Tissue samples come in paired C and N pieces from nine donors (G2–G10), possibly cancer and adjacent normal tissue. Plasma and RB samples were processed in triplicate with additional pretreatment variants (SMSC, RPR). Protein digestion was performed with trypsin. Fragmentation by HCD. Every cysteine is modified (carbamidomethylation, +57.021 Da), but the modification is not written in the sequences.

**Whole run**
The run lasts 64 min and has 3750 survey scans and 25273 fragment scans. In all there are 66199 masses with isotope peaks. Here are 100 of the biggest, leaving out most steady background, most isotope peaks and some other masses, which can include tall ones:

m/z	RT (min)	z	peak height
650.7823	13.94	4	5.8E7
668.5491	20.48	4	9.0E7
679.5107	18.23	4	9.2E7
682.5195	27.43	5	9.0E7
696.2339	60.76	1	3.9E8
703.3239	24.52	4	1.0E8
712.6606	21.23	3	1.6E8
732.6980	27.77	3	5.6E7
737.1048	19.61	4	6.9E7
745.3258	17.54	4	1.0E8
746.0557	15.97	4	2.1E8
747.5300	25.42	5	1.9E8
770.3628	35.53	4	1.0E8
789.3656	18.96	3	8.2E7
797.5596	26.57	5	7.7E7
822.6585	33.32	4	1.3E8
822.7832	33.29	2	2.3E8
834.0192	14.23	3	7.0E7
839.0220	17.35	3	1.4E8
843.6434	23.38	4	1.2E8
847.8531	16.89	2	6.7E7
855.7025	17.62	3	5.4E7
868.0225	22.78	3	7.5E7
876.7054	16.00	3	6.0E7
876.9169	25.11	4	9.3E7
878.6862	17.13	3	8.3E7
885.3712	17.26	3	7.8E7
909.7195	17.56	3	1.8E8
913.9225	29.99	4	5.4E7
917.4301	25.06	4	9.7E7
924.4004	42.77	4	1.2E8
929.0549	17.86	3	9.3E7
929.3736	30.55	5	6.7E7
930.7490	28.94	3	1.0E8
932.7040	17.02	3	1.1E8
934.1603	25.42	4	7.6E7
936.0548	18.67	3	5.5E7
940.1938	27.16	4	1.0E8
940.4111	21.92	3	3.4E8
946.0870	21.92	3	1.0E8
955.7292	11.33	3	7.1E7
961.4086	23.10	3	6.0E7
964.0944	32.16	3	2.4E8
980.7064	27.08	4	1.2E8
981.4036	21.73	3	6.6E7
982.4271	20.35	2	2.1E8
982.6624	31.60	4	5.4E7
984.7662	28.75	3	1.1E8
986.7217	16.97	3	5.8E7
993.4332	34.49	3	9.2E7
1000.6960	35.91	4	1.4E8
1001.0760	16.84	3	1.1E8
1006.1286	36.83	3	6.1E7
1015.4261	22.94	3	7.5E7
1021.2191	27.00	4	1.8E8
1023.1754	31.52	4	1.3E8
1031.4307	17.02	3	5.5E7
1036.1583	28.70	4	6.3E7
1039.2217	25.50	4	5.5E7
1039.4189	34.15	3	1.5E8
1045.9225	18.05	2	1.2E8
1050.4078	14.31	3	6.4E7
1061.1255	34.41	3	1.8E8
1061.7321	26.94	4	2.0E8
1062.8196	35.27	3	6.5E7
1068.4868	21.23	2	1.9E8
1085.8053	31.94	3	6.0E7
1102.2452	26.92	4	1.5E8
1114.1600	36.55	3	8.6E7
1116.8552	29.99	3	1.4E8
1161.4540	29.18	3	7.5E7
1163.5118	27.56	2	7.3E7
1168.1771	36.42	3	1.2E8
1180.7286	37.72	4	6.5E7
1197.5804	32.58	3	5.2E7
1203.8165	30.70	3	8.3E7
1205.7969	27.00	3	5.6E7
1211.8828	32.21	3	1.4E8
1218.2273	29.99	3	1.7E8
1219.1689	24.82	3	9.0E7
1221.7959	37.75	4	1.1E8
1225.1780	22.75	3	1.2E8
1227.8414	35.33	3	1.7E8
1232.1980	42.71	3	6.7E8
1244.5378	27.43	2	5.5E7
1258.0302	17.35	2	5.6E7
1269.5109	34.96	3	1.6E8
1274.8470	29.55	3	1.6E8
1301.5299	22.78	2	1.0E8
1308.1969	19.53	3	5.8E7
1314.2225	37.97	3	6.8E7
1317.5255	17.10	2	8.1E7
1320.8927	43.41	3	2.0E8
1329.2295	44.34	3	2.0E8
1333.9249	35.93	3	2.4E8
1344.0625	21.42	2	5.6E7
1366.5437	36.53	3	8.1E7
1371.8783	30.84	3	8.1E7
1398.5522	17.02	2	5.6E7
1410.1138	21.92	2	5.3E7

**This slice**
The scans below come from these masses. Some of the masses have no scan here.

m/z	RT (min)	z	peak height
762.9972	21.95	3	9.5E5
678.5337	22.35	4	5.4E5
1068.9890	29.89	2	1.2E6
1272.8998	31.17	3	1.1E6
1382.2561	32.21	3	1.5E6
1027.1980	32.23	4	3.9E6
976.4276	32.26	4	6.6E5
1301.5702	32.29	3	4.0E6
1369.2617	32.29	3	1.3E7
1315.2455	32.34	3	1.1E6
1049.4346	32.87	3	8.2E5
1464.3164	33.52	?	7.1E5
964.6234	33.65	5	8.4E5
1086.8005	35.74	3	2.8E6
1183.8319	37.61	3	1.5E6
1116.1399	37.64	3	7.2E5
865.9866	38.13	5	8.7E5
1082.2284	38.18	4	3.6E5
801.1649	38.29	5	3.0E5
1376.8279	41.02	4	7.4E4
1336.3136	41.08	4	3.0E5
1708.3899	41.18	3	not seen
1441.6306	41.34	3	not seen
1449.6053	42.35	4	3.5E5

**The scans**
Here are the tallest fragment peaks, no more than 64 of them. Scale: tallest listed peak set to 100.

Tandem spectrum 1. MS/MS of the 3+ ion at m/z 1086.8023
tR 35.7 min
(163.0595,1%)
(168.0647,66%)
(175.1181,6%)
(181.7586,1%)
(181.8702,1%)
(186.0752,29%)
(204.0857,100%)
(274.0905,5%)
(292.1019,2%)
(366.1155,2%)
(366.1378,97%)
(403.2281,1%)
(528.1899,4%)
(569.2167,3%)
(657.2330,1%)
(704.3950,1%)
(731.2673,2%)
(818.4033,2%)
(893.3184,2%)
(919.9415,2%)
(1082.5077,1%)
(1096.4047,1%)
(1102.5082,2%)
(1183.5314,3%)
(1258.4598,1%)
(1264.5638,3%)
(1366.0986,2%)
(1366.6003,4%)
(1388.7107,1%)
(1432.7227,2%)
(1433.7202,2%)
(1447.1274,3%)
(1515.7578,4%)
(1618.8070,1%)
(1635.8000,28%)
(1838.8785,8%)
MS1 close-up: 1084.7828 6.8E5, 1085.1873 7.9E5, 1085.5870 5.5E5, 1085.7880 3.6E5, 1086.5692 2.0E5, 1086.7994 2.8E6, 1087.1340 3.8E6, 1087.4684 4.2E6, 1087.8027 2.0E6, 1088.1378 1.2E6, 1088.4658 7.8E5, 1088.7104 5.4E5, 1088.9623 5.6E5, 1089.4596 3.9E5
Candidates, best first:
1. DTGELNVTSILDR plus an N-glycan near 1826 Da; its composition is open, probability 0.90
Peak annotations:
168.06  oxonium HexNAc-2H2O
175.12  y1
186.08  oxonium HexNAc-H2O
204.09  oxonium HexNAc
366.14  oxonium HexHexNAc
403.23  y3
528.19  oxonium Hex2HexNAc
704.40  y6
818.40  Y1²⁺
919.94  Y2²⁺
1432.72  Y0
1433.72  Y0 isotope
1635.80  Y1
1838.88  Y2

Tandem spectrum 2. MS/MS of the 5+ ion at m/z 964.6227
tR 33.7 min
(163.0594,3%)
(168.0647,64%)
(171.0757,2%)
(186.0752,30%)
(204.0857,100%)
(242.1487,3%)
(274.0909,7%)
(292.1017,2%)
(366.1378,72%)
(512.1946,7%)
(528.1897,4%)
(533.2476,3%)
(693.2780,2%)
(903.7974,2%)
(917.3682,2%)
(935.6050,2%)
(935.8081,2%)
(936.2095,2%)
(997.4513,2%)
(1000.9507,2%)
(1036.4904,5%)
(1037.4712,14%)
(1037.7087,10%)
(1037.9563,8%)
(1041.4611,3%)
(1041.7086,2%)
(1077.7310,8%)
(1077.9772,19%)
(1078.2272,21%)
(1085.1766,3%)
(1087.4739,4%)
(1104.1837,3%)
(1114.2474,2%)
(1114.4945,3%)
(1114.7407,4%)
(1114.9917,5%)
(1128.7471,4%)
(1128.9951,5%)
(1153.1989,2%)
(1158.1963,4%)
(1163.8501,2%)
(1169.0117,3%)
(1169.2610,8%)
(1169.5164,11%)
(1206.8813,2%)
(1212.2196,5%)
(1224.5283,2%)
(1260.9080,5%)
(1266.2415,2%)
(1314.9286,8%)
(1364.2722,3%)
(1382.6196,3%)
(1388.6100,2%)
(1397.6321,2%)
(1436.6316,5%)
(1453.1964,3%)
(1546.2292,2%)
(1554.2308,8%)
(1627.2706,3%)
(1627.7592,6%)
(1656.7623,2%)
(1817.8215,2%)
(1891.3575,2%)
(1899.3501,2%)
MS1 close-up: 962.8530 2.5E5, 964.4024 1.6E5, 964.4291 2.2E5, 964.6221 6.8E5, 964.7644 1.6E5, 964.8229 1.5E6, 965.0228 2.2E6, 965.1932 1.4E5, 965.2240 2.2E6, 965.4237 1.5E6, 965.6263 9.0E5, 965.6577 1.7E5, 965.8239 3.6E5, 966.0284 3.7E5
Candidates, best first:
1. IQGEEIVFHDLNLTAHGISHCPTCR, glycosylated (about 1915 Da of glycan, composition uncertain), probability 0.90
Peak annotations:
168.06  oxonium HexNAc-2H2O
186.08  oxonium HexNAc-H2O
204.09  oxonium HexNAc
242.15  b2
366.14  oxonium HexHexNAc
512.19  oxonium HexHexNAcFuc
528.19  oxonium Hex2HexNAc
533.25  y4
693.28  y5
917.37  y7
1085.18  Y1+Fuc³⁺
1087.47  y9
1104.18  Y2³⁺
1158.20  Y3³⁺
1212.22  Y4³⁺
1224.53  y10
1266.24  Y5³⁺
1554.23  Y1²⁺
1627.27  Y1+Fuc²⁺
1627.76  Y1+Fuc²⁺ isotope
1817.82  Y4²⁺

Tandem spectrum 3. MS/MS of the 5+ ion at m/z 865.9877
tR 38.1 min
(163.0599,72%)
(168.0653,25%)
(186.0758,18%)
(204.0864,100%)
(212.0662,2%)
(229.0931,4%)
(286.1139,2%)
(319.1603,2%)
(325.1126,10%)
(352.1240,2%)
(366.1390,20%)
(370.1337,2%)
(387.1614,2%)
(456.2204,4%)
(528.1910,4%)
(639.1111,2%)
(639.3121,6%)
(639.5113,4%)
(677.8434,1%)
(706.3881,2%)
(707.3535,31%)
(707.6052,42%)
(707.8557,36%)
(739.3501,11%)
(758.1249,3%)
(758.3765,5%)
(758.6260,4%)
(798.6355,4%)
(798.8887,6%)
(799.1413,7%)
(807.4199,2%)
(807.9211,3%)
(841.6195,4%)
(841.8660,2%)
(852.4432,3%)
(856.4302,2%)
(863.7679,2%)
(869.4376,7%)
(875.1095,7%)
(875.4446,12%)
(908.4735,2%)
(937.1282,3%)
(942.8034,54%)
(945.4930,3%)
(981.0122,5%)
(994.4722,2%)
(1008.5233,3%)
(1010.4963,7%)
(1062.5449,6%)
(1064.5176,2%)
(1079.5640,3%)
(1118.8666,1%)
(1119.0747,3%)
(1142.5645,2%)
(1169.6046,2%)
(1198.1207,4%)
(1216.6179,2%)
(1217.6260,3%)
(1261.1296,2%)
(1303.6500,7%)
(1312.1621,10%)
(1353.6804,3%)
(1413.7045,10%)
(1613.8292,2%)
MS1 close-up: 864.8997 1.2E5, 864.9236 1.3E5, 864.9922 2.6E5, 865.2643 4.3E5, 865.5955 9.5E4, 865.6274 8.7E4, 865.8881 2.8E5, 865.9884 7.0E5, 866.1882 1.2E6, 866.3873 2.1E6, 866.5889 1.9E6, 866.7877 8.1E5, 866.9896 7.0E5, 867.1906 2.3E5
Candidates, best first:
1. NN[Glycan:HexNAc2Hex8]GTLYAYIFLHHAGVLPWHDGK, probability 0.90
Peak annotations:
168.07  oxonium HexNAc-2H2O
186.08  oxonium HexNAc-H2O
204.09  oxonium HexNAc
212.07  b2-NH3
229.09  b2
286.11  b3
319.16  y3
366.14  oxonium HexHexNAc
370.13  b4-NH3
387.16  b4
456.22  y4
528.19  oxonium Hex2HexNAc
639.11  Y3⁵⁺
639.31  Y3⁵⁺ isotope
639.51  Y3⁵⁺ 2nd isotope
707.35  Y1⁴⁺
707.61  Y1⁴⁺ isotope
707.86  Y1⁴⁺ 2nd isotope
739.35  y6
758.12  Y2⁴⁺
758.38  Y2⁴⁺ isotope
758.63  Y2⁴⁺ 2nd isotope
798.64  Y3⁴⁺
798.89  Y3⁴⁺ isotope
799.14  Y3⁴⁺ 2nd isotope
807.42  y14²⁺
807.92  y14²⁺ isotope
852.44  y7
875.11  Y0³⁺
875.44  Y0³⁺ isotope
942.80  Y1³⁺
945.49  y16²⁺
981.01  y17²⁺
1008.52  y9
1010.50  b9
1062.54  y18²⁺
1064.52  Y3³⁺
1079.56  y10
1119.07  y19²⁺
1169.60  y20²⁺
1198.12  y21²⁺
1216.62  y11
1217.63  y11 isotope
1312.16  Y0²⁺
1353.68  y12
1413.70  Y1²⁺
1613.83  y14

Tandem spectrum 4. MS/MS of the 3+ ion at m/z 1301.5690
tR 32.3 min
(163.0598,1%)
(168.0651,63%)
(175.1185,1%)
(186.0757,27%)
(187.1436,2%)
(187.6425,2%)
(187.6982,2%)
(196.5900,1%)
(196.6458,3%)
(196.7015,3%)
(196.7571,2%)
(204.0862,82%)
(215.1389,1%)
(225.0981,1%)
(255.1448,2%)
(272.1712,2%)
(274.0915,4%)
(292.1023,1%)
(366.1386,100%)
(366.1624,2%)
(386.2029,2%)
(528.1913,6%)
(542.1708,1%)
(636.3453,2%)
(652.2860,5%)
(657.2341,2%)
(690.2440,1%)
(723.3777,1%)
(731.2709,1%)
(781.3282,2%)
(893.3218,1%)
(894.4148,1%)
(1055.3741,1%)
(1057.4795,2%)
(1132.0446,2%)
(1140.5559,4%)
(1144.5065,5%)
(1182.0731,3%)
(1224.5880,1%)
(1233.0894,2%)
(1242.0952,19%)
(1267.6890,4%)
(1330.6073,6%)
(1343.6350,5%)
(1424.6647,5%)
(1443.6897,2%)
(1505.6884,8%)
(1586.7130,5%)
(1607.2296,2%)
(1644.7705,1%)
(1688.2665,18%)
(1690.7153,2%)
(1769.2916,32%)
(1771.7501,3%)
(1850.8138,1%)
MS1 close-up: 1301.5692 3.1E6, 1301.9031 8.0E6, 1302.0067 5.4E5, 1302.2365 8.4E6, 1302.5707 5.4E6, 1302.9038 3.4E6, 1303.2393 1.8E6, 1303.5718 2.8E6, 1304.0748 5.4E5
Candidates, best first:
1. TINGIHSNISVSYLEGCYPR, glycosylated (about 1623 Da of glycan, composition uncertain), probability 0.90
Peak annotations:
168.07  oxonium HexNAc-2H2O
175.12  y1
186.08  oxonium HexNAc-H2O
187.14  a2
204.09  oxonium HexNAc
215.14  b2
225.10  internal HS
255.14  y2-NH3
272.17  y2
366.14  oxonium HexHexNAc
386.20  b4
528.19  oxonium Hex2HexNAc
636.35  b6
652.29  y5
723.38  b7
781.33  y6
894.41  y7
1057.48  y8
1140.56  Y0²⁺
1144.51  y9
1242.10  Y1²⁺
1330.61  y11
1343.64  Y2²⁺
1424.66  Y3²⁺
1443.69  y12
1505.69  Y4²⁺
1586.71  Y5²⁺
1644.77  y14

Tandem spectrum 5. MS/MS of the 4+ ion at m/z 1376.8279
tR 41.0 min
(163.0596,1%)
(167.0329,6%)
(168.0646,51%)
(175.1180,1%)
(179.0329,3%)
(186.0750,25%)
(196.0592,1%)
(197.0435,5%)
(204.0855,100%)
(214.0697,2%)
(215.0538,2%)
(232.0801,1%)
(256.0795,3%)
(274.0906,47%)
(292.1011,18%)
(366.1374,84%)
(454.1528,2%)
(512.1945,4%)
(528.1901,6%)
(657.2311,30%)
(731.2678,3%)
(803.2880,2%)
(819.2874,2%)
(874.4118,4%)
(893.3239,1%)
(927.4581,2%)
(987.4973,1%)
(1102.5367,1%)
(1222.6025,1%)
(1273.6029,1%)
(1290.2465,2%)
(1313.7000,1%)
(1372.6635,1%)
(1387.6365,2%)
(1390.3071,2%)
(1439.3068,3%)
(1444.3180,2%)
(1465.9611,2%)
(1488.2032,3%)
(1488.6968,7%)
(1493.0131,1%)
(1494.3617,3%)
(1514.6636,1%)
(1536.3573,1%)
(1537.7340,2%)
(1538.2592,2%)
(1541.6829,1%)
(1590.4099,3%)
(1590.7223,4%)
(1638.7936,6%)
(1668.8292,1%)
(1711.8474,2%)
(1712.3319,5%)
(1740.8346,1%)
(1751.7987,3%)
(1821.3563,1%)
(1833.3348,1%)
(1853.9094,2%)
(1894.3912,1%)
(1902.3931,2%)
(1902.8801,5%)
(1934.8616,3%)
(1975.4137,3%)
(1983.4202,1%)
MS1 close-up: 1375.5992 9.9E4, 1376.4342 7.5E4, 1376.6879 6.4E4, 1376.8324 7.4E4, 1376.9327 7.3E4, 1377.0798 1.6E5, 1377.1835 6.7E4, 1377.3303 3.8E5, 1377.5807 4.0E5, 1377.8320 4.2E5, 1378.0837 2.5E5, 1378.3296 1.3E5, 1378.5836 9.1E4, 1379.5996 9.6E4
Candidates, best first:
1. NISDGFDGIPDNVDAALALPAHSYSGR plus an N-glycan near 2732 Da; its composition is open, probability 0.90
Peak annotations:
168.06  oxonium HexNAc-2H2O
175.12  y1
186.08  oxonium HexNAc-H2O
204.09  oxonium HexNAc
274.09  oxonium NeuAc-H2O
292.10  oxonium NeuAc
366.14  oxonium HexHexNAc
528.19  oxonium Hex2HexNAc
657.23  oxonium HexHexNAcNeuAc
874.41  y8
927.46  y18²⁺
987.50  y9
1102.54  b22²⁺
1313.70  y13
1488.20  Y1²⁺
1488.70  Y1²⁺ isotope
1751.80  Y4²⁺
1853.91  y18

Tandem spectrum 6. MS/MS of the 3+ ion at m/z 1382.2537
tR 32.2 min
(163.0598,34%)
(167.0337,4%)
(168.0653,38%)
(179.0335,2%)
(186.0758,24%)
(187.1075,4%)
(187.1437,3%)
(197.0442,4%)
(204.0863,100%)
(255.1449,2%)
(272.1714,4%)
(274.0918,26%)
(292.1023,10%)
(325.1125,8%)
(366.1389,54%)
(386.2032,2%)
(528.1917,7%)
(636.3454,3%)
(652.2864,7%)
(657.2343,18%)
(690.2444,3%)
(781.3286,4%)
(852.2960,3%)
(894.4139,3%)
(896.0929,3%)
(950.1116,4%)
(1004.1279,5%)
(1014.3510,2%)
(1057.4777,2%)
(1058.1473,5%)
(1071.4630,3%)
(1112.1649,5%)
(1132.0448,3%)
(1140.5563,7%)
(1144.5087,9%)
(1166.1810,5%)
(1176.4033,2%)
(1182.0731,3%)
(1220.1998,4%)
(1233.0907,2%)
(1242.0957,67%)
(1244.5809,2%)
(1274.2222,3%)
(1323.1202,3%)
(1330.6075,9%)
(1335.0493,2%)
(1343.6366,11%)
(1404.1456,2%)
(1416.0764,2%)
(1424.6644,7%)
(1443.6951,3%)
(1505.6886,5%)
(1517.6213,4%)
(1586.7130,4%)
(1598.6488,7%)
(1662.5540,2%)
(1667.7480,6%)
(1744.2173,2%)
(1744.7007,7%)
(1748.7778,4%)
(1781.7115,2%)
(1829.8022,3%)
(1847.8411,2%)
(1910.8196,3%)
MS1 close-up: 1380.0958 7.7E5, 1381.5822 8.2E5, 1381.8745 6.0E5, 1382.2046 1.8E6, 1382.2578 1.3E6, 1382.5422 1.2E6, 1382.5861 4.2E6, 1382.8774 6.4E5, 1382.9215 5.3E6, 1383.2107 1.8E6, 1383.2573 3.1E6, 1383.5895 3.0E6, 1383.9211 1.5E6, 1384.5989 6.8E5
Candidates, best first:
1. TINGIHSNISVSYLEGCYPR plus an N-glycan near 1865 Da; its composition is open, probability 0.90
Peak annotations:
168.07  oxonium HexNAc-2H2O
186.08  oxonium HexNAc-H2O
187.11  internal SV
187.14  a2
204.09  oxonium HexNAc
255.14  y2-NH3
272.17  y2
366.14  oxonium HexHexNAc
386.20  b4
528.19  oxonium Hex2HexNAc
636.35  b6
652.29  y5
781.33  y6
894.41  y7
896.09  Y2³⁺
950.11  Y3³⁺
1004.13  Y4³⁺
1057.48  y8
1058.15  Y5³⁺
1140.56  Y0²⁺
1144.51  y9
1242.10  Y1²⁺
1330.61  y11
1343.64  Y2²⁺
1424.66  Y3²⁺
1443.70  y12
1505.69  Y4²⁺
1586.71  Y5²⁺

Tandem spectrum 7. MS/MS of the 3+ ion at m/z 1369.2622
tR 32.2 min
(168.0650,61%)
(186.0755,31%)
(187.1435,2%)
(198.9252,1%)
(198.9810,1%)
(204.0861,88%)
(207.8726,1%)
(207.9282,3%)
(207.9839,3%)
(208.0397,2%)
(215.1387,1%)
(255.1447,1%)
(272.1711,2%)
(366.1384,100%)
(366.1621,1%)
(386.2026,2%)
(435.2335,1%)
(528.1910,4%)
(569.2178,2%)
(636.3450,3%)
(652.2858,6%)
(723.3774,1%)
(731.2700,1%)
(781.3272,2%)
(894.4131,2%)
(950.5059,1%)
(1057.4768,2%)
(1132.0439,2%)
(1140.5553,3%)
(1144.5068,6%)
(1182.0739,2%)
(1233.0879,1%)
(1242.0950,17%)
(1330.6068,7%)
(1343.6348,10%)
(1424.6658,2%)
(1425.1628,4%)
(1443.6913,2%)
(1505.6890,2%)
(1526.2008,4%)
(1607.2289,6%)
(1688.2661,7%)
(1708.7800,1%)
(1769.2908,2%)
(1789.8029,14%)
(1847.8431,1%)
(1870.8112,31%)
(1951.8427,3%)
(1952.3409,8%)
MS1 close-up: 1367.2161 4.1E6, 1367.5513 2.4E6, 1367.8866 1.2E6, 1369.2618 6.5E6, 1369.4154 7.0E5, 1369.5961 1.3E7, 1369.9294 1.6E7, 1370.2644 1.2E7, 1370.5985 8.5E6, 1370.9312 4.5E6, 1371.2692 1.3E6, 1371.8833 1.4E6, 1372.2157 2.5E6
Candidates, best first:
1. TINGIHSN[Glycan:HexNAc5Hex5]ISVSYLEGCYPR, probability 0.90
Peak annotations:
168.07  oxonium HexNAc-2H2O
186.08  oxonium HexNAc-H2O
187.14  a2
204.09  oxonium HexNAc
215.14  b2
255.14  y2-NH3
272.17  y2
366.14  oxonium HexHexNAc
386.20  b4
435.23  y3
528.19  oxonium Hex2HexNAc
636.35  b6
652.29  y5
723.38  b7
781.33  y6
894.41  y7
950.51  b9
1057.48  y8
1140.56  Y0²⁺
1144.51  y9
1242.10  Y1²⁺
1330.61  y11
1343.63  Y2²⁺
1424.67  Y3²⁺
1425.16  Y3²⁺ isotope
1443.69  y12
1505.69  Y4²⁺

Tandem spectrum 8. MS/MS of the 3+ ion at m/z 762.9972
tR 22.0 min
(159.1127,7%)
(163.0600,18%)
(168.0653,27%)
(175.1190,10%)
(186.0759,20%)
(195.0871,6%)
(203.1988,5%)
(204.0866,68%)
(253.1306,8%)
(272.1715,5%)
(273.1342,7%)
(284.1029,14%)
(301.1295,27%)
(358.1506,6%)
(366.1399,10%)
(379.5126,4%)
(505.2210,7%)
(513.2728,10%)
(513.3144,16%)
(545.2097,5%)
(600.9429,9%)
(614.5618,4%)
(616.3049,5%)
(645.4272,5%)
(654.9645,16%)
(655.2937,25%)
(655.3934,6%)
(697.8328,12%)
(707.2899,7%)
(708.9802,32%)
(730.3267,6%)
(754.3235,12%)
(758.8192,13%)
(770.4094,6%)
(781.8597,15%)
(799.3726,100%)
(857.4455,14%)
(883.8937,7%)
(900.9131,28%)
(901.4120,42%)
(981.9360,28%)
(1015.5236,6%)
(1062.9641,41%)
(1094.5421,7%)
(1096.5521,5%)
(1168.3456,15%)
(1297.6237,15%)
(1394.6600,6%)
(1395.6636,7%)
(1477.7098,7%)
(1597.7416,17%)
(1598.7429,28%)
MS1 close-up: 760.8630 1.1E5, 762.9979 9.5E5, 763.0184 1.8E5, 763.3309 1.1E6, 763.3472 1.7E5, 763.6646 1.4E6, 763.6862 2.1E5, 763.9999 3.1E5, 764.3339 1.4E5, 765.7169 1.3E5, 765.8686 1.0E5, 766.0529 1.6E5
Candidates, best first:
1. YHGFLN[Glycan:HexNAc2Hex3]TSYHR, probability 0.90
Peak annotations:
168.07  oxonium HexNAc-2H2O
175.12  y1
186.08  oxonium HexNAc-H2O
195.09  internal HG
204.09  oxonium HexNAc
273.13  a2
301.13  b2
358.15  b3
366.14  oxonium HexHexNAc
505.22  b4
600.94  Y2³⁺
616.30  y10²⁺
654.96  Y3³⁺
655.29  Y3³⁺ isotope
697.83  Y0²⁺
708.98  Y4³⁺
799.37  Y1²⁺
900.91  Y2²⁺
901.41  Y2²⁺ isotope
981.94  Y3²⁺
1062.96  Y4²⁺
1094.54  y9
1394.66  Y0
1395.66  Y0 isotope
1597.74  Y1
1598.74  Y1 isotope

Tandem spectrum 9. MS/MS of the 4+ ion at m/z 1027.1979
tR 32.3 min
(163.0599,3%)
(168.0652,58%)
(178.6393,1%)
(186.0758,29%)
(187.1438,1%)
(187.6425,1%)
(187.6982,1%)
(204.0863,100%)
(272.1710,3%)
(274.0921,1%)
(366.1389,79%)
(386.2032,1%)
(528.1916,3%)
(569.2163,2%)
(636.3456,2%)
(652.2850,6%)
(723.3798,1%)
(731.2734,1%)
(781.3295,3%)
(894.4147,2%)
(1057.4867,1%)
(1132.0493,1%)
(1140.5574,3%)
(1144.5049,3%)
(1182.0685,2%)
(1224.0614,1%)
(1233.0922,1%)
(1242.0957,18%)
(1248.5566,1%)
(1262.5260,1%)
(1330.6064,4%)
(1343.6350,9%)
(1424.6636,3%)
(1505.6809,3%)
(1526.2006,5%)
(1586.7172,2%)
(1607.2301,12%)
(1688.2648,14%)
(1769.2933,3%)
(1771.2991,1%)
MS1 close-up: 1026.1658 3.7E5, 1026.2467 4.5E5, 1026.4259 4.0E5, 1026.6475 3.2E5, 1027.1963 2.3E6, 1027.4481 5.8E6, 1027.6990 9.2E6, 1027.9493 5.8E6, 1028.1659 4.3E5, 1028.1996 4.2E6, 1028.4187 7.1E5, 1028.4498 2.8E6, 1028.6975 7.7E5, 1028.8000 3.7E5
Candidates, best first:
1. TINGIHSN[Glycan:HexNAc5Hex5]ISVSYLEGCYPR, probability 0.90
Peak annotations:
168.07  oxonium HexNAc-2H2O
186.08  oxonium HexNAc-H2O
187.14  a2
204.09  oxonium HexNAc
272.17  y2
366.14  oxonium HexHexNAc
386.20  b4
528.19  oxonium Hex2HexNAc
636.35  b6
652.29  y5
723.38  b7
781.33  y6
894.41  y7
1057.49  y8
1140.56  Y0²⁺
1144.50  y9
1242.10  Y1²⁺
1330.61  y11
1343.64  Y2²⁺
1424.66  Y3²⁺
1505.68  Y4²⁺
1586.72  Y5²⁺

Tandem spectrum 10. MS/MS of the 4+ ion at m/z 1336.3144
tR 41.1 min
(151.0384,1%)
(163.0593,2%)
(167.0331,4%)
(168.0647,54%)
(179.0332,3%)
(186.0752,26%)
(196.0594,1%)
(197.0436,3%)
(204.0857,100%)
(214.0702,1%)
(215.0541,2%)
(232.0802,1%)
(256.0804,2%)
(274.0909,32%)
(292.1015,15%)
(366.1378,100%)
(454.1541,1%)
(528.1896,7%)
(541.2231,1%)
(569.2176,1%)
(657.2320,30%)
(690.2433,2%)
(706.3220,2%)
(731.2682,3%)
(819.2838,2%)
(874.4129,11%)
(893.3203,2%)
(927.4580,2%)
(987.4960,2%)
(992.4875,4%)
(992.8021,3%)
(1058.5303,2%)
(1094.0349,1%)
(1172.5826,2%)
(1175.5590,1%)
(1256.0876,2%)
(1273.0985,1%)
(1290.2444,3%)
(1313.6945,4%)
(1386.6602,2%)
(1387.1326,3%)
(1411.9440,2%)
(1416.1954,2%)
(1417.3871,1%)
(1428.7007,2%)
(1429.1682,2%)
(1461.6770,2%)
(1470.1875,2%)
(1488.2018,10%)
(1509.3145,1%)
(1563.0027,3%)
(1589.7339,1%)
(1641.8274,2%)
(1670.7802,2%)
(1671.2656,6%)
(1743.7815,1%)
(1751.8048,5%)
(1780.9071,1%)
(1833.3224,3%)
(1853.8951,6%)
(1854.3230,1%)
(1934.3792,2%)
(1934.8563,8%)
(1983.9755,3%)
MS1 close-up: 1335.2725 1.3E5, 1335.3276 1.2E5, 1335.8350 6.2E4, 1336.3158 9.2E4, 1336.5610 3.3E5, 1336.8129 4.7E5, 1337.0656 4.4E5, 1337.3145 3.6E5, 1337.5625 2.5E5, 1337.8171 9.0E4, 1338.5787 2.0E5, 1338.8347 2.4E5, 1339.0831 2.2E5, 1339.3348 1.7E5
Candidates, best first:
1. N[Glycan:HexNAc5Hex6NeuAc2]ISDGFDGIPDNVDAALALPAHSYSGR, probability 0.90
Peak annotations:
168.06  oxonium HexNAc-2H2O
186.08  oxonium HexNAc-H2O
204.09  oxonium HexNAc
274.09  oxonium NeuAc-H2O
292.10  oxonium NeuAc
366.14  oxonium HexHexNAc
528.19  oxonium Hex2HexNAc
541.22  internal PDNVD
657.23  oxonium HexHexNAcNeuAc
706.32  y6
874.41  y8
927.46  y18²⁺
987.50  y9
1058.53  y10
1273.10  y25²⁺
1313.69  y13
1386.66  Y0²⁺
1428.70  y14
1488.20  Y1²⁺
1589.73  Y2²⁺
1641.83  y16
1670.78  Y3²⁺
1751.80  Y4²⁺
1853.90  y18

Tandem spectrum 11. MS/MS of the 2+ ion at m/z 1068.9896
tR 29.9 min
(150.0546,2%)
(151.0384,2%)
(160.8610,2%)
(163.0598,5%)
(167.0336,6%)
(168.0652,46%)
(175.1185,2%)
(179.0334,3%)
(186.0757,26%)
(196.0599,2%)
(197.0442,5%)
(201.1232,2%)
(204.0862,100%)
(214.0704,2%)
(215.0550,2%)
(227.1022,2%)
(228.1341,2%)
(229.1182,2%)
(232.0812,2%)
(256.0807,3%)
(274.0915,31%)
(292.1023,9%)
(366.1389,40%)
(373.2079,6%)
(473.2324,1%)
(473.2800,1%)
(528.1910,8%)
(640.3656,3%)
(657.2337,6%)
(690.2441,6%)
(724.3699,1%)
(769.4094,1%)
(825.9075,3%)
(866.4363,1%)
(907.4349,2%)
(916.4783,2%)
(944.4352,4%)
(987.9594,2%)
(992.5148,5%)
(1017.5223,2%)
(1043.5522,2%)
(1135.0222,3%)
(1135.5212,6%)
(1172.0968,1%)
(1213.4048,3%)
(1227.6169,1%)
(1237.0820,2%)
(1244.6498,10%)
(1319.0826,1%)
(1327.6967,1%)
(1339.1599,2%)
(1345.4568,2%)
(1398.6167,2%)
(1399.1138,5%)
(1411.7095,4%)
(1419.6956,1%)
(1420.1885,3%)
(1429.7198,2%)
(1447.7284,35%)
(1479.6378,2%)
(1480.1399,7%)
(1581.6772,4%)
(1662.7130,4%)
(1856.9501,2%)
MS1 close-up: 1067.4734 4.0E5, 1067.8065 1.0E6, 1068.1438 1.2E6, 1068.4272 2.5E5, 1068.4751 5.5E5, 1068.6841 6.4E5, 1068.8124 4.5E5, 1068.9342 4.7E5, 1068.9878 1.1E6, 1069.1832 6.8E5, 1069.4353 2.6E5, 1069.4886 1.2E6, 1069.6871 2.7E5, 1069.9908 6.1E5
Candidates, best first:
1. NLTFEGPLPEK carrying about 892 Da of N-glycan of unsettled composition, probability 0.90
Peak annotations:
168.07  oxonium HexNAc-2H2O
186.08  oxonium HexNAc-H2O
204.09  oxonium HexNAc
227.10  internal PE
228.13  b2
366.14  oxonium HexHexNAc
373.21  y3
528.19  oxonium Hex2HexNAc
640.37  y6
724.37  Y1²⁺
769.41  y7
825.91  Y2²⁺
916.48  y8
987.96  Y4²⁺
1017.52  y9
1244.65  Y0
1447.73  Y1

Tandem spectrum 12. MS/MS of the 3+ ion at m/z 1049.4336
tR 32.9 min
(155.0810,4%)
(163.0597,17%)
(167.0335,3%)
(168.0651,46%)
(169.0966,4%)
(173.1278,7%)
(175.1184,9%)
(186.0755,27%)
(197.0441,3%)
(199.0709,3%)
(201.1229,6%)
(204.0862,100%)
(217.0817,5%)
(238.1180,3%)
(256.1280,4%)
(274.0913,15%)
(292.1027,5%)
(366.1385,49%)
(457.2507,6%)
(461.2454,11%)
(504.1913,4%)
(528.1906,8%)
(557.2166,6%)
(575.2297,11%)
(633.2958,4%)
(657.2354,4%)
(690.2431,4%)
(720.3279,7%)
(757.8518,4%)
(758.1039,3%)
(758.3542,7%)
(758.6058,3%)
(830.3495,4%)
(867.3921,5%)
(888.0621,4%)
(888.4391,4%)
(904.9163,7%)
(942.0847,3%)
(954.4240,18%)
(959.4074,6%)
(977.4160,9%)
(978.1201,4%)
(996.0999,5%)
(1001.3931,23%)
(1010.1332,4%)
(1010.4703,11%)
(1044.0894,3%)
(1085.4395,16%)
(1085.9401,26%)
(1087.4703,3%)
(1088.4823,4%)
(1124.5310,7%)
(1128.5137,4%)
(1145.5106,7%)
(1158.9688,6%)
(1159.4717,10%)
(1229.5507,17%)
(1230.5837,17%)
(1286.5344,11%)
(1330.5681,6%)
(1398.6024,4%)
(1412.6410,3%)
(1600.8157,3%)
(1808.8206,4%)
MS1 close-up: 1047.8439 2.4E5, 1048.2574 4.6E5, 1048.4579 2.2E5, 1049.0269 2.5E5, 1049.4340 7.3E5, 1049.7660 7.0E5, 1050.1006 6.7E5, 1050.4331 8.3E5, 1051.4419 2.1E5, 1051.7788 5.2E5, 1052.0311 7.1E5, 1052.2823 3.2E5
Candidates, best first:
1. ADTDTAPASFPAPGCCENCGISFSGDGTQR, probability 0.90
Peak annotations:
175.12  y1
238.12  internal PAS-H2O
256.13  internal PAS
461.25  y4
504.19  b5
557.22  b6-H2O
575.23  b6
633.30  y6
720.33  y7
830.35  b9
867.39  y8
954.42  y9
959.41  b10-H2O
977.42  b10
1001.39  y18²⁺
1085.44  y20²⁺
1085.94  y20²⁺ isotope
1124.53  y11
1145.51  b12
1158.97  y21²⁺
1159.47  y21²⁺ isotope
1286.53  y24²⁺
1398.60  y13

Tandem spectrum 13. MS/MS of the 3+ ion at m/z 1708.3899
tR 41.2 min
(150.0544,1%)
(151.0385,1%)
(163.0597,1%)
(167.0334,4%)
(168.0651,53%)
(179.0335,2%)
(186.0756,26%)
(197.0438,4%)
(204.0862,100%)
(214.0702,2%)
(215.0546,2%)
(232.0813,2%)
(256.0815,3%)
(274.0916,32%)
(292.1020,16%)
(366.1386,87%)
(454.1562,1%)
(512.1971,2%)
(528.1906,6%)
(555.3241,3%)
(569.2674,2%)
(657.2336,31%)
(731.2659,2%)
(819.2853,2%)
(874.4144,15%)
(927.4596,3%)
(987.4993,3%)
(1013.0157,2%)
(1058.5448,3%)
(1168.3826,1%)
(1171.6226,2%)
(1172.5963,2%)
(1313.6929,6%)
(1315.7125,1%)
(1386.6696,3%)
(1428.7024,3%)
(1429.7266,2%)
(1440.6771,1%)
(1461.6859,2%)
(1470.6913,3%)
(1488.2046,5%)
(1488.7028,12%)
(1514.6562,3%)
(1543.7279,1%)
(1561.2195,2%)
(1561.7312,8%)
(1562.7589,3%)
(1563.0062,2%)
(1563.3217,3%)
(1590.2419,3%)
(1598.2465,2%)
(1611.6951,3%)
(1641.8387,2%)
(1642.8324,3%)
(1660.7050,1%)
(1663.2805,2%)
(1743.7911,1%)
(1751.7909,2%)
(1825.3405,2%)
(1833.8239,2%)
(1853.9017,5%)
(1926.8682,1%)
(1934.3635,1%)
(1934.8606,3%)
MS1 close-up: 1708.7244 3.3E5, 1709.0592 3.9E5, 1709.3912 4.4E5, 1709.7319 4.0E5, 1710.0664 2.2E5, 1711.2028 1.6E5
Candidates, best first:
1. N[Glycan:HexNAc4Hex5Fuc1NeuAc2]ISDGFDGIPDNVDAALALPAHSYSGR, probability 0.90
Peak annotations:
168.07  oxonium HexNAc-2H2O
186.08  oxonium HexNAc-H2O
204.09  oxonium HexNAc
274.09  oxonium NeuAc-H2O
292.10  oxonium NeuAc
366.14  oxonium HexHexNAc
512.20  oxonium HexHexNAcFuc
528.19  oxonium Hex2HexNAc
569.27  y5
657.23  oxonium HexHexNAcNeuAc
874.41  y8
927.46  y18²⁺
987.50  y9
1058.54  y10
1171.62  y11
1313.69  y13
1386.67  Y0²⁺
1488.20  Y1²⁺
1488.70  Y1²⁺ isotope
1561.22  Y1+Fuc²⁺
1561.73  Y1+Fuc²⁺ isotope
1641.84  y16
1642.83  y16 isotope
1751.79  Y4²⁺
1853.90  y18

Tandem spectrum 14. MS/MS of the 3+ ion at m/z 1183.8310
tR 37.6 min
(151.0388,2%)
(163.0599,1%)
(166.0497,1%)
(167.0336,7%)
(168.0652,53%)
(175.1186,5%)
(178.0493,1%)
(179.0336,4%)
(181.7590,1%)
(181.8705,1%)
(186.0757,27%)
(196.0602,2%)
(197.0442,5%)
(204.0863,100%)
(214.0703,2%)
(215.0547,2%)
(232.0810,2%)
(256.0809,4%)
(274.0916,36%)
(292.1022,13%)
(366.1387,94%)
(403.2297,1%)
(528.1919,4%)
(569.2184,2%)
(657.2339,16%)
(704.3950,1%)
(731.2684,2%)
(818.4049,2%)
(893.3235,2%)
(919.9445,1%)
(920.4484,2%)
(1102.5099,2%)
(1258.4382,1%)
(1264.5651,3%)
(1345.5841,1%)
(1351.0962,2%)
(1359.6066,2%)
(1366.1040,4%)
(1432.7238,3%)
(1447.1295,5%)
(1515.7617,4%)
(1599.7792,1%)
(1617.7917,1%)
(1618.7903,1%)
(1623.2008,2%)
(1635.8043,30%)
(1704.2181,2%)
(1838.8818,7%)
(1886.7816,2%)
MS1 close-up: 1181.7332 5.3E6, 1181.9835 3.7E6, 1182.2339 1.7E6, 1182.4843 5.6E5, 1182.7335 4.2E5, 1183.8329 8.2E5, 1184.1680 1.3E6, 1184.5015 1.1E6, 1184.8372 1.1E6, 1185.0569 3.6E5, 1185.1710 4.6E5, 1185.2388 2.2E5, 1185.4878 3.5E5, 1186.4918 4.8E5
Candidates, best first:
1. DTGELN[Glycan:HexNAc5Hex5NeuAc1]VTSILDR, probability 0.90
Peak annotations:
168.07  oxonium HexNAc-2H2O
175.12  y1
186.08  oxonium HexNAc-H2O
204.09  oxonium HexNAc
274.09  oxonium NeuAc-H2O
292.10  oxonium NeuAc
366.14  oxonium HexHexNAc
403.23  y3
528.19  oxonium Hex2HexNAc
657.23  oxonium HexHexNAcNeuAc
704.40  y6
818.40  Y1²⁺
919.94  Y2²⁺
920.45  Y2²⁺ isotope
1432.72  Y0
1635.80  Y1
1838.88  Y2

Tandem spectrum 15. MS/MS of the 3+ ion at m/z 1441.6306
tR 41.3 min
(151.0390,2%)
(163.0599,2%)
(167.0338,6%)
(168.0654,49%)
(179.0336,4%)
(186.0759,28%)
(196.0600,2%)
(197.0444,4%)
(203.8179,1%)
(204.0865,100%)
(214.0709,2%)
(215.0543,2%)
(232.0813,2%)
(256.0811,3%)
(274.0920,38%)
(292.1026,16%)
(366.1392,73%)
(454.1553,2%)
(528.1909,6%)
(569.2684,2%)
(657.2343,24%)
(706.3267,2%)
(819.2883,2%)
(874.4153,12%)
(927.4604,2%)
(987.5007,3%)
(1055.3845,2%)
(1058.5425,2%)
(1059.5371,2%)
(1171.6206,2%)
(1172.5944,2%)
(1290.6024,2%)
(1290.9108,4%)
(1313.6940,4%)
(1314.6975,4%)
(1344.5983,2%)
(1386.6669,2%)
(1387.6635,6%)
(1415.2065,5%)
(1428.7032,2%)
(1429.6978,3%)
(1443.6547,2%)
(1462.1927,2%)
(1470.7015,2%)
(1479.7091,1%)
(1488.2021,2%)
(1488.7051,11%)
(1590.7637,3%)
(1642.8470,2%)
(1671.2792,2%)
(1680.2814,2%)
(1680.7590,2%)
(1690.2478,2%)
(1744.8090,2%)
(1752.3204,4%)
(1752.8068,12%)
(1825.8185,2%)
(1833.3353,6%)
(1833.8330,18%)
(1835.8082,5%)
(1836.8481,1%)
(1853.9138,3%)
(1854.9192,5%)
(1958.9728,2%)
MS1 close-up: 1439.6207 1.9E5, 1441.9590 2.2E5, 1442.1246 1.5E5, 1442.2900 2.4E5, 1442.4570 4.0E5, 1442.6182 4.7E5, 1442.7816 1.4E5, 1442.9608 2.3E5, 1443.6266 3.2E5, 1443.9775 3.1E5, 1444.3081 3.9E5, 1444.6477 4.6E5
Candidates, best first:
1. N[Glycan:HexNAc3Hex4NeuAc1]ISDGFDGIPDNVDAALALPAHSYSGR with an M+2 precursor, probability 0.90
Peak annotations:
168.07  oxonium HexNAc-2H2O
186.08  oxonium HexNAc-H2O
204.09  oxonium HexNAc
274.09  oxonium NeuAc-H2O
292.10  oxonium NeuAc
366.14  oxonium HexHexNAc
528.19  oxonium Hex2HexNAc
569.27  y5
657.23  oxonium HexHexNAcNeuAc
706.33  y6
874.42  y8
927.46  y18²⁺
987.50  y9
1058.54  y10
1059.54  y10 isotope
1171.62  y11
1290.60  b26-H2O²⁺
1313.69  y13
1314.70  y13 isotope
1344.60  b13
1386.67  Y0²⁺
1488.20  Y1²⁺
1488.71  Y1²⁺ isotope
1853.91  y18
1854.92  y18 isotope

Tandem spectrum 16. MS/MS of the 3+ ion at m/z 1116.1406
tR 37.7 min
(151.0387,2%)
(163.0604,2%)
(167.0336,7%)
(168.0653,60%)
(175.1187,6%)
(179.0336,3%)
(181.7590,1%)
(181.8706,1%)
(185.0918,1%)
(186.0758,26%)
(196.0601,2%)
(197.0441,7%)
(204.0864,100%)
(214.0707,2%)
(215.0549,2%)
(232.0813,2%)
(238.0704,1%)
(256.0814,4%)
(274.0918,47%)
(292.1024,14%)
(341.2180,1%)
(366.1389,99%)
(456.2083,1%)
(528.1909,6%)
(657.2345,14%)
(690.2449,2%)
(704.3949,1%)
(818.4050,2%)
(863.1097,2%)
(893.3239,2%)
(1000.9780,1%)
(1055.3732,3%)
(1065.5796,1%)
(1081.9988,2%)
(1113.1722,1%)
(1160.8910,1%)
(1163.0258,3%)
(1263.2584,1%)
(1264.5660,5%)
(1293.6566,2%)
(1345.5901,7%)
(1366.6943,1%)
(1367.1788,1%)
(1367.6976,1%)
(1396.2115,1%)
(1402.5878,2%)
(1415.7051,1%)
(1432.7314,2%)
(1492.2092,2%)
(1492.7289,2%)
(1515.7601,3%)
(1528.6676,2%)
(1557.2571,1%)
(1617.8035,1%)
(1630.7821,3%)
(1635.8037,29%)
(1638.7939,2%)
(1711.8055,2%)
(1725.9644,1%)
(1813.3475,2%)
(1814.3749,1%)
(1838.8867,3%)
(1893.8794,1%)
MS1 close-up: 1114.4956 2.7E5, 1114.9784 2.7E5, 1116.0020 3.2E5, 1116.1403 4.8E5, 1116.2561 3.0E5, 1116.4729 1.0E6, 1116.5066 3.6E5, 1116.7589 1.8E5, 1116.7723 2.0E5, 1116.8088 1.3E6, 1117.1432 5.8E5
Candidates, best first: no reliable match

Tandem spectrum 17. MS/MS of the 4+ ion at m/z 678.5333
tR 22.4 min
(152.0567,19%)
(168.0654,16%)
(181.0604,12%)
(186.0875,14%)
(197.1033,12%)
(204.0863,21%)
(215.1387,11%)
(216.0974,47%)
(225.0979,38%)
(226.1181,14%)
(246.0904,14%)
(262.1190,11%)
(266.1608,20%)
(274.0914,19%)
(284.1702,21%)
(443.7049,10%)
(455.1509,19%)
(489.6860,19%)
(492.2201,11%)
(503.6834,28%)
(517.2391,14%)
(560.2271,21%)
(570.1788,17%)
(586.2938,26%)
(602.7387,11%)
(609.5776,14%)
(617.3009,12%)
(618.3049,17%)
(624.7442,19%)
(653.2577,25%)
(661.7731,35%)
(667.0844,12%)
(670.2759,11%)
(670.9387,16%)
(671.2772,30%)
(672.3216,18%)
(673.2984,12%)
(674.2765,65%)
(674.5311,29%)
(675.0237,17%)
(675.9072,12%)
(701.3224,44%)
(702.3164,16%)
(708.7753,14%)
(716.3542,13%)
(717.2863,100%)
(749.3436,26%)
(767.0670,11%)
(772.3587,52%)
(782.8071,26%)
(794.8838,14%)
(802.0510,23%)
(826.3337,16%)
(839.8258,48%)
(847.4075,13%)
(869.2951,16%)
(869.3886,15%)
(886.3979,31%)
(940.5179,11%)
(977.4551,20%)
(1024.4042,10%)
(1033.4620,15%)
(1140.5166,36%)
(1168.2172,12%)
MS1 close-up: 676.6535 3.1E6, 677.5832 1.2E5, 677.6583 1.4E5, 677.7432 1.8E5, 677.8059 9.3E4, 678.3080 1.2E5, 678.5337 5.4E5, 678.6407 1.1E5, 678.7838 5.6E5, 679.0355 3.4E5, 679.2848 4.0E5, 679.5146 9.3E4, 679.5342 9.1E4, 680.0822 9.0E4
Candidates, best first:
1. HSDDN[Deamidated]GQNHLEGQMNFNADSSQHK, probability 0.95
Peak annotations:
186.09  internal GQ
197.10  a2
216.10  internal SQ
225.10  b2
246.09  internal MN
262.12  internal NF
266.16  y2-H2O
284.17  y2
443.70  y8²⁺
455.15  b4
503.68  b9²⁺
517.24  y9²⁺
560.23  b10²⁺
570.18  b5
586.29  y5
624.74  b11²⁺
653.26  b12²⁺
670.94  b18³⁺
671.28  b18³⁺ isotope
674.28  precursor-NH3⁴⁺
674.53  precursor-NH3⁴⁺ isotope
701.32  y6
708.78  b13-NH3²⁺
717.29  b13²⁺
772.36  y7
782.81  b14²⁺
839.83  b15²⁺
869.30  b8
886.40  y8
1033.46  y9

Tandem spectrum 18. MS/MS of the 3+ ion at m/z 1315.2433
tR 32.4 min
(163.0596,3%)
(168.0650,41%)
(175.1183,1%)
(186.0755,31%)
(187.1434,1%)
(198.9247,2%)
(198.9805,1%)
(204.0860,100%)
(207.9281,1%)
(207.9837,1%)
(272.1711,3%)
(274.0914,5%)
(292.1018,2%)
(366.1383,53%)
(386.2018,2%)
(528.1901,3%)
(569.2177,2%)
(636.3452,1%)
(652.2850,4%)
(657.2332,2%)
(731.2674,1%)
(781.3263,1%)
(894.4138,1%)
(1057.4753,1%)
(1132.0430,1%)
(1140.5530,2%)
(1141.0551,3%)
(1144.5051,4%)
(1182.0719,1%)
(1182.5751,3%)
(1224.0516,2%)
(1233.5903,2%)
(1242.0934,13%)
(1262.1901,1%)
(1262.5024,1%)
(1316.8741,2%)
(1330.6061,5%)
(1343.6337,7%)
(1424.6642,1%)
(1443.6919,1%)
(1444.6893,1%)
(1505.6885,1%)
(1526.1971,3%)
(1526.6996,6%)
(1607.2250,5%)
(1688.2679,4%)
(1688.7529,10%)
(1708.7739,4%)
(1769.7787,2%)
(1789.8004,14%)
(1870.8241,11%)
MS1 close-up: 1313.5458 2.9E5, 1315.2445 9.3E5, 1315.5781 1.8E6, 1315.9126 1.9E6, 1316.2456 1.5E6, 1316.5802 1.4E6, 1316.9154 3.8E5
Candidates, best first:
1. TINGIHSNISVSYLEGCYPR, glycosylated (about 1664 Da of glycan, composition uncertain), probability 0.90
Peak annotations:
168.07  oxonium HexNAc-2H2O
175.12  y1
186.08  oxonium HexNAc-H2O
187.14  a2
204.09  oxonium HexNAc
272.17  y2
366.14  oxonium HexHexNAc
386.20  b4
528.19  oxonium Hex2HexNAc
636.35  b6
652.29  y5
781.33  y6
894.41  y7
1057.48  y8
1140.55  Y0²⁺
1141.06  Y0²⁺ isotope
1144.51  y9
1242.09  Y1²⁺
1330.61  y11
1343.63  Y2²⁺
1424.66  Y3²⁺
1443.69  y12
1444.69  y12 isotope
1505.69  Y4²⁺

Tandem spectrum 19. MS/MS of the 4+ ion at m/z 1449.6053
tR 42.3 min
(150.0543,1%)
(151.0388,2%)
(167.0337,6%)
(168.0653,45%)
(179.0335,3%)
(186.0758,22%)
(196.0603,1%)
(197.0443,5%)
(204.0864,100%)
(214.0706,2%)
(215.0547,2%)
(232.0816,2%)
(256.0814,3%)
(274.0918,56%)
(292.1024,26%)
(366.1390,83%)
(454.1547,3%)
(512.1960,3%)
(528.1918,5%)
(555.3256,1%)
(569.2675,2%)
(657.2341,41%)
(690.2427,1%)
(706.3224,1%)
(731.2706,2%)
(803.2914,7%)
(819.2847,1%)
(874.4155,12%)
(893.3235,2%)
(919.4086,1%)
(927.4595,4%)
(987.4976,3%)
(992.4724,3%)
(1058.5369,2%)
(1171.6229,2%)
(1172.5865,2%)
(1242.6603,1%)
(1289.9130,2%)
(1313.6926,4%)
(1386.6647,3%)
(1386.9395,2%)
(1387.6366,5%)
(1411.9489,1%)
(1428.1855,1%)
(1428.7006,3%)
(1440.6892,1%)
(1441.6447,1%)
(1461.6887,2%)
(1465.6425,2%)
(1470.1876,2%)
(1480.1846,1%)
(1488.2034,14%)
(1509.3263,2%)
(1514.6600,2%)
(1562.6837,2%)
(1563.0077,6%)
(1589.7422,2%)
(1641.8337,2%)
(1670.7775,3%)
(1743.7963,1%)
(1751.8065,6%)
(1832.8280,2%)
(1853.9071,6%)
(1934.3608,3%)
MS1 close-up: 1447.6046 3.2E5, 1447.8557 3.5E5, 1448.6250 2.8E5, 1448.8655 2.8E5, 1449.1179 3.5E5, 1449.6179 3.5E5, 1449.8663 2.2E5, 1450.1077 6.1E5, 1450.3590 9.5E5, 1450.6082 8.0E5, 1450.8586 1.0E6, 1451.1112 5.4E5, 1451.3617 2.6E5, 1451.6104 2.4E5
Candidates, best first:
1. NISDGFDGIPDNVDAALALPAHSYSGR with an N-glycan of about 3023 Da, composition not settled, probability 0.90
Peak annotations:
168.07  oxonium HexNAc-2H2O
186.08  oxonium HexNAc-H2O
204.09  oxonium HexNAc
274.09  oxonium NeuAc-H2O
292.10  oxonium NeuAc
366.14  oxonium HexHexNAc
528.19  oxonium Hex2HexNAc
569.27  y5
657.23  oxonium HexHexNAcNeuAc
706.32  y6
874.42  y8
919.41  b9
927.46  y18²⁺
987.50  y9
992.47  Y1³⁺
1058.54  y10
1171.62  y11
1242.66  y12
1313.69  y13
1386.66  Y0²⁺
1488.20  Y1²⁺
1589.74  Y2²⁺
1641.83  y16
1670.78  Y3²⁺
1751.81  Y4²⁺
1832.83  Y5²⁺
1853.91  y18

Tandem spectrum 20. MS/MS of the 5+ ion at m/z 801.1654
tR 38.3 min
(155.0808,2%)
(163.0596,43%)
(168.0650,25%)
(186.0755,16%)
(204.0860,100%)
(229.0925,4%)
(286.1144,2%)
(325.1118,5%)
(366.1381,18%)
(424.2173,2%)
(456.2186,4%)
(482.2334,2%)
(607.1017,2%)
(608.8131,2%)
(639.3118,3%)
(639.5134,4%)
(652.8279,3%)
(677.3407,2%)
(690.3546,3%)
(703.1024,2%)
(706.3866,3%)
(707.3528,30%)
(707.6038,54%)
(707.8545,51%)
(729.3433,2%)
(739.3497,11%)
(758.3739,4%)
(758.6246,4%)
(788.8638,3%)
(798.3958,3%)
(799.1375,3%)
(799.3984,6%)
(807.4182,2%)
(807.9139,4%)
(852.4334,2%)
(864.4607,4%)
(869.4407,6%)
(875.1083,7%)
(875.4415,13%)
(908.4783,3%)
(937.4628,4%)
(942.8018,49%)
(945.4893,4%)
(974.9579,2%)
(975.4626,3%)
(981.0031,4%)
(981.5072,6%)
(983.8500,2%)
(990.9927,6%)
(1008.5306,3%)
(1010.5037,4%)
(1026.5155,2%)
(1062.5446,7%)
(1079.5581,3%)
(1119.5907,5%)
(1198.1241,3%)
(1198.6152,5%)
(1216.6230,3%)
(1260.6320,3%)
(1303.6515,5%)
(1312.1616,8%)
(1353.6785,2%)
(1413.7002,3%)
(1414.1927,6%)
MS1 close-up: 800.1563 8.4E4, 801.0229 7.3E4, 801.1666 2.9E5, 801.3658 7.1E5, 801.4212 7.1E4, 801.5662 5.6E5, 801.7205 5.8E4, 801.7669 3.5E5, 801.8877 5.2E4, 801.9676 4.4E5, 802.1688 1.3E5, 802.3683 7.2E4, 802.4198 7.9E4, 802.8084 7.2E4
Candidates, best first:
1. NNGTLYAYIFLHHAGVLPWHDGK carrying about 1378 Da of N-glycan of unsettled composition, probability 0.90
Peak annotations:
168.07  oxonium HexNAc-2H2O
186.08  oxonium HexNAc-H2O
204.09  oxonium HexNAc
229.09  b2
286.11  b3
366.14  oxonium HexHexNAc
456.22  y4
482.23  b5-H2O
608.81  y11²⁺
677.34  y12²⁺
707.35  Y1⁴⁺
707.60  Y1⁴⁺ isotope
707.85  Y1⁴⁺ 2nd isotope
739.35  y6
799.40  b14-H2O²⁺
807.42  y14²⁺
807.91  y14²⁺ isotope
852.43  y7
875.11  Y0³⁺
875.44  Y0³⁺ isotope
942.80  Y1³⁺
945.49  y16²⁺
981.00  y17²⁺
981.51  y17²⁺ isotope
1008.53  y9
1010.50  b9
1062.54  y18²⁺
1079.56  y10
1198.12  y21²⁺
1198.62  y11-H2O
1216.62  y11
1312.16  Y0²⁺
1353.68  y12
1413.70  Y1²⁺
1414.19  Y1²⁺ isotope

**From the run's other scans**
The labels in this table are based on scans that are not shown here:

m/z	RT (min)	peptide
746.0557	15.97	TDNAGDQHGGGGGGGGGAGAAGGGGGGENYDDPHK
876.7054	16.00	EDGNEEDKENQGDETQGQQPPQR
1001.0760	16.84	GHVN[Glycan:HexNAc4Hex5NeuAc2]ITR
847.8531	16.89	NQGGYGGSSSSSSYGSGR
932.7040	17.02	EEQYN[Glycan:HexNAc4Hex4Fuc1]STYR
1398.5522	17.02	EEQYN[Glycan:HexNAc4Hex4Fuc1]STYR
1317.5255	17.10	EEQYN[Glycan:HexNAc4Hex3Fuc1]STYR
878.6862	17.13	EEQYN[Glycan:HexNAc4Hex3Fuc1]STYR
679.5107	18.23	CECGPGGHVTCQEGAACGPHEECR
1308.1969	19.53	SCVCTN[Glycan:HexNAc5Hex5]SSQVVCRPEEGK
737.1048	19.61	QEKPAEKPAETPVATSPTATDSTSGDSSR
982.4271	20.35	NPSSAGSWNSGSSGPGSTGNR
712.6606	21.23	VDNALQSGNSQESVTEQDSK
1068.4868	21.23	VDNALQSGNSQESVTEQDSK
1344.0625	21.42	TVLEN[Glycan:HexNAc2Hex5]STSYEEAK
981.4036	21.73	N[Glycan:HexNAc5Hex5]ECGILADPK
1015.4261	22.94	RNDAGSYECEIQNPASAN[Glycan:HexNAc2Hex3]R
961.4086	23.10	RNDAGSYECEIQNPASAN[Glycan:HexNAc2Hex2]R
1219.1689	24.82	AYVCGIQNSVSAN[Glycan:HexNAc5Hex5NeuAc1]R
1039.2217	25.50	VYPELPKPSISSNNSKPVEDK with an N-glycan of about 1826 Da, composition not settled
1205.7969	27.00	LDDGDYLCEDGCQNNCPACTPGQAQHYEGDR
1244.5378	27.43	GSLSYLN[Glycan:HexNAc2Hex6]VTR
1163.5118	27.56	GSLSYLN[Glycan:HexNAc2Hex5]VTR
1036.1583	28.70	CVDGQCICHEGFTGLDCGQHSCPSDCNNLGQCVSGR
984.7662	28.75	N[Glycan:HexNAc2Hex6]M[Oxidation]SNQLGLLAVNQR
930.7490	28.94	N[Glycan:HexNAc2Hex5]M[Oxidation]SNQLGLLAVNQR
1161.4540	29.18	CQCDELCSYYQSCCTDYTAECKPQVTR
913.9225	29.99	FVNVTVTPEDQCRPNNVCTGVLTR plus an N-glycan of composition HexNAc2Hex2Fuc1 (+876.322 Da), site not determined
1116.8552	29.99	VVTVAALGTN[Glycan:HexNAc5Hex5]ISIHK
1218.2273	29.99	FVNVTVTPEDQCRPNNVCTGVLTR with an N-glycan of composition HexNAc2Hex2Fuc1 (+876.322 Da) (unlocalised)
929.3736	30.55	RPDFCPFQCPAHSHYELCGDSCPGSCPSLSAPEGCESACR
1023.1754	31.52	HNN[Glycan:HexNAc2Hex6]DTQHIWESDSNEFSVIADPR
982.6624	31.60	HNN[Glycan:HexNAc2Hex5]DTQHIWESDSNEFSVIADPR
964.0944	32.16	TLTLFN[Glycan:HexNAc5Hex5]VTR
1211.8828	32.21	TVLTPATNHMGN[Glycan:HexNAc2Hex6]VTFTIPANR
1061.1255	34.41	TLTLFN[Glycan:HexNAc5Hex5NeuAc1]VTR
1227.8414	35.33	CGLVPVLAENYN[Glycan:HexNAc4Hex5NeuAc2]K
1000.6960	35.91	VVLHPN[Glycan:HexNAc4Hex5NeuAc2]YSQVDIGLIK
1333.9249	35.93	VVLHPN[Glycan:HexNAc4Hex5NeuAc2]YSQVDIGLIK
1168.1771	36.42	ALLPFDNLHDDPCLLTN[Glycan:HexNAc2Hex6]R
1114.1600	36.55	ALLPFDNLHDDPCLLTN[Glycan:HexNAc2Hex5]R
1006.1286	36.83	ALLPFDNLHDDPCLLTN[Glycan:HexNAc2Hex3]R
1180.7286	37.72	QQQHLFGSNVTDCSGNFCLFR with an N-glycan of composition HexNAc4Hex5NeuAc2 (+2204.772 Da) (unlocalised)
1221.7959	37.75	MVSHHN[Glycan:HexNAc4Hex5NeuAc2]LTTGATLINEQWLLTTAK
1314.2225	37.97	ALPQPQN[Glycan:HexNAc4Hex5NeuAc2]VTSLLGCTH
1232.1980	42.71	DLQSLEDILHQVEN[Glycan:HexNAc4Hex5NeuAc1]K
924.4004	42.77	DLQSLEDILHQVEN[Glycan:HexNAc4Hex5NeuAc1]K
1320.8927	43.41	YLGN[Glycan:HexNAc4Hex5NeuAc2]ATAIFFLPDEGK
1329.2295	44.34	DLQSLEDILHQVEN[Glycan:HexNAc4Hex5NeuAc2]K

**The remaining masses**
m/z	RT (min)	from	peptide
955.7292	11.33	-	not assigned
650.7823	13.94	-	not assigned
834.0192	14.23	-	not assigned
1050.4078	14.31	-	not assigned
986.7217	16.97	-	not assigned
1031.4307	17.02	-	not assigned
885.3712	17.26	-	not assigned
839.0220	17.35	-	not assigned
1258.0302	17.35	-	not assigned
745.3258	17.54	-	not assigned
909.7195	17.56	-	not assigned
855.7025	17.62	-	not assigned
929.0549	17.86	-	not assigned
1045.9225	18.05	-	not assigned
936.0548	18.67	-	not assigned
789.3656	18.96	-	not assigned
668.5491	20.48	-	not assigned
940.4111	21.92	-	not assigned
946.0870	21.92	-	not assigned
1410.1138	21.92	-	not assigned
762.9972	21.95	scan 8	YHGFLN[Glycan:HexNAc2Hex3]TSYHR
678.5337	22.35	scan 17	HSDDN[Deamidated]GQNHLEGQMNFNADSSQHK
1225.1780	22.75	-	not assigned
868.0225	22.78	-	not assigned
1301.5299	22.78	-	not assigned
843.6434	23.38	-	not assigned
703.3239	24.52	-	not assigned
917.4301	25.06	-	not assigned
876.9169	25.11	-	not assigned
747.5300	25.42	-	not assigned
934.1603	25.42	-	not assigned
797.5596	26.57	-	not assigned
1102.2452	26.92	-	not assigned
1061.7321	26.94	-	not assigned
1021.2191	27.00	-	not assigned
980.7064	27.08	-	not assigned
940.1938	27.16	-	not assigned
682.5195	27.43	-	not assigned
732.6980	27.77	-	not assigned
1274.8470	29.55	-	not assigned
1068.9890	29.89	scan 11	NLTFEGPLPEK, glycosylated (about 892 Da of glycan, composition uncertain)
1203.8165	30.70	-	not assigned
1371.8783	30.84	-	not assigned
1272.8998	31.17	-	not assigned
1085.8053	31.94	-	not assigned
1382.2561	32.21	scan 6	TINGIHSNISVSYLEGCYPR carrying about 1865 Da of N-glycan of unsettled composition
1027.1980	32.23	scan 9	TINGIHSN[Glycan:HexNAc5Hex5]ISVSYLEGCYPR
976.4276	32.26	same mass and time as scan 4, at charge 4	TINGIHSNISVSYLEGCYPR plus an N-glycan near 1623 Da; its composition is open
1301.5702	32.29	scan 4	TINGIHSNISVSYLEGCYPR, glycosylated (about 1623 Da of glycan, composition uncertain)
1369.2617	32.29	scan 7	TINGIHSN[Glycan:HexNAc5Hex5]ISVSYLEGCYPR
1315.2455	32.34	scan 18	TINGIHSNISVSYLEGCYPR carrying about 1664 Da of N-glycan of unsettled composition
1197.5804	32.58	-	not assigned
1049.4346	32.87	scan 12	ADTDTAPASFPAPGCCENCGISFSGDGTQR
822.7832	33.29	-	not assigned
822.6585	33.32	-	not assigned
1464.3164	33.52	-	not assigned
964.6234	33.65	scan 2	IQGEEIVFHDLNLTAHGISHCPTCR carrying about 1915 Da of N-glycan of unsettled composition
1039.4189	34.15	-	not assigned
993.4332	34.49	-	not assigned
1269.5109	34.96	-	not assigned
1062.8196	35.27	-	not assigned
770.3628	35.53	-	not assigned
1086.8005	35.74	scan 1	DTGELNVTSILDR with an N-glycan of about 1826 Da, composition not settled
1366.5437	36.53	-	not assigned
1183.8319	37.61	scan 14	DTGELN[Glycan:HexNAc5Hex5NeuAc1]VTSILDR
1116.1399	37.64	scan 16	not assigned
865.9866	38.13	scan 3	NN[Glycan:HexNAc2Hex8]GTLYAYIFLHHAGVLPWHDGK
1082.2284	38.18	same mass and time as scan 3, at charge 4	NN[Glycan:HexNAc2Hex8]GTLYAYIFLHHAGVLPWHDGK
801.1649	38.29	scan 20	NNGTLYAYIFLHHAGVLPWHDGK plus an N-glycan near 1378 Da; its composition is open
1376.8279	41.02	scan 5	NISDGFDGIPDNVDAALALPAHSYSGR carrying about 2732 Da of N-glycan of unsettled composition
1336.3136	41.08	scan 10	N[Glycan:HexNAc5Hex6NeuAc2]ISDGFDGIPDNVDAALALPAHSYSGR
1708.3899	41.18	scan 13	N[Glycan:HexNAc4Hex5Fuc1NeuAc2]ISDGFDGIPDNVDAALALPAHSYSGR
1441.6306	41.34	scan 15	N[Glycan:HexNAc3Hex4NeuAc1]ISDGFDGIPDNVDAALALPAHSYSGR with an M+2 precursor
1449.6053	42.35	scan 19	NISDGFDGIPDNVDAALALPAHSYSGR, glycosylated (about 3023 Da of glycan, composition uncertain)
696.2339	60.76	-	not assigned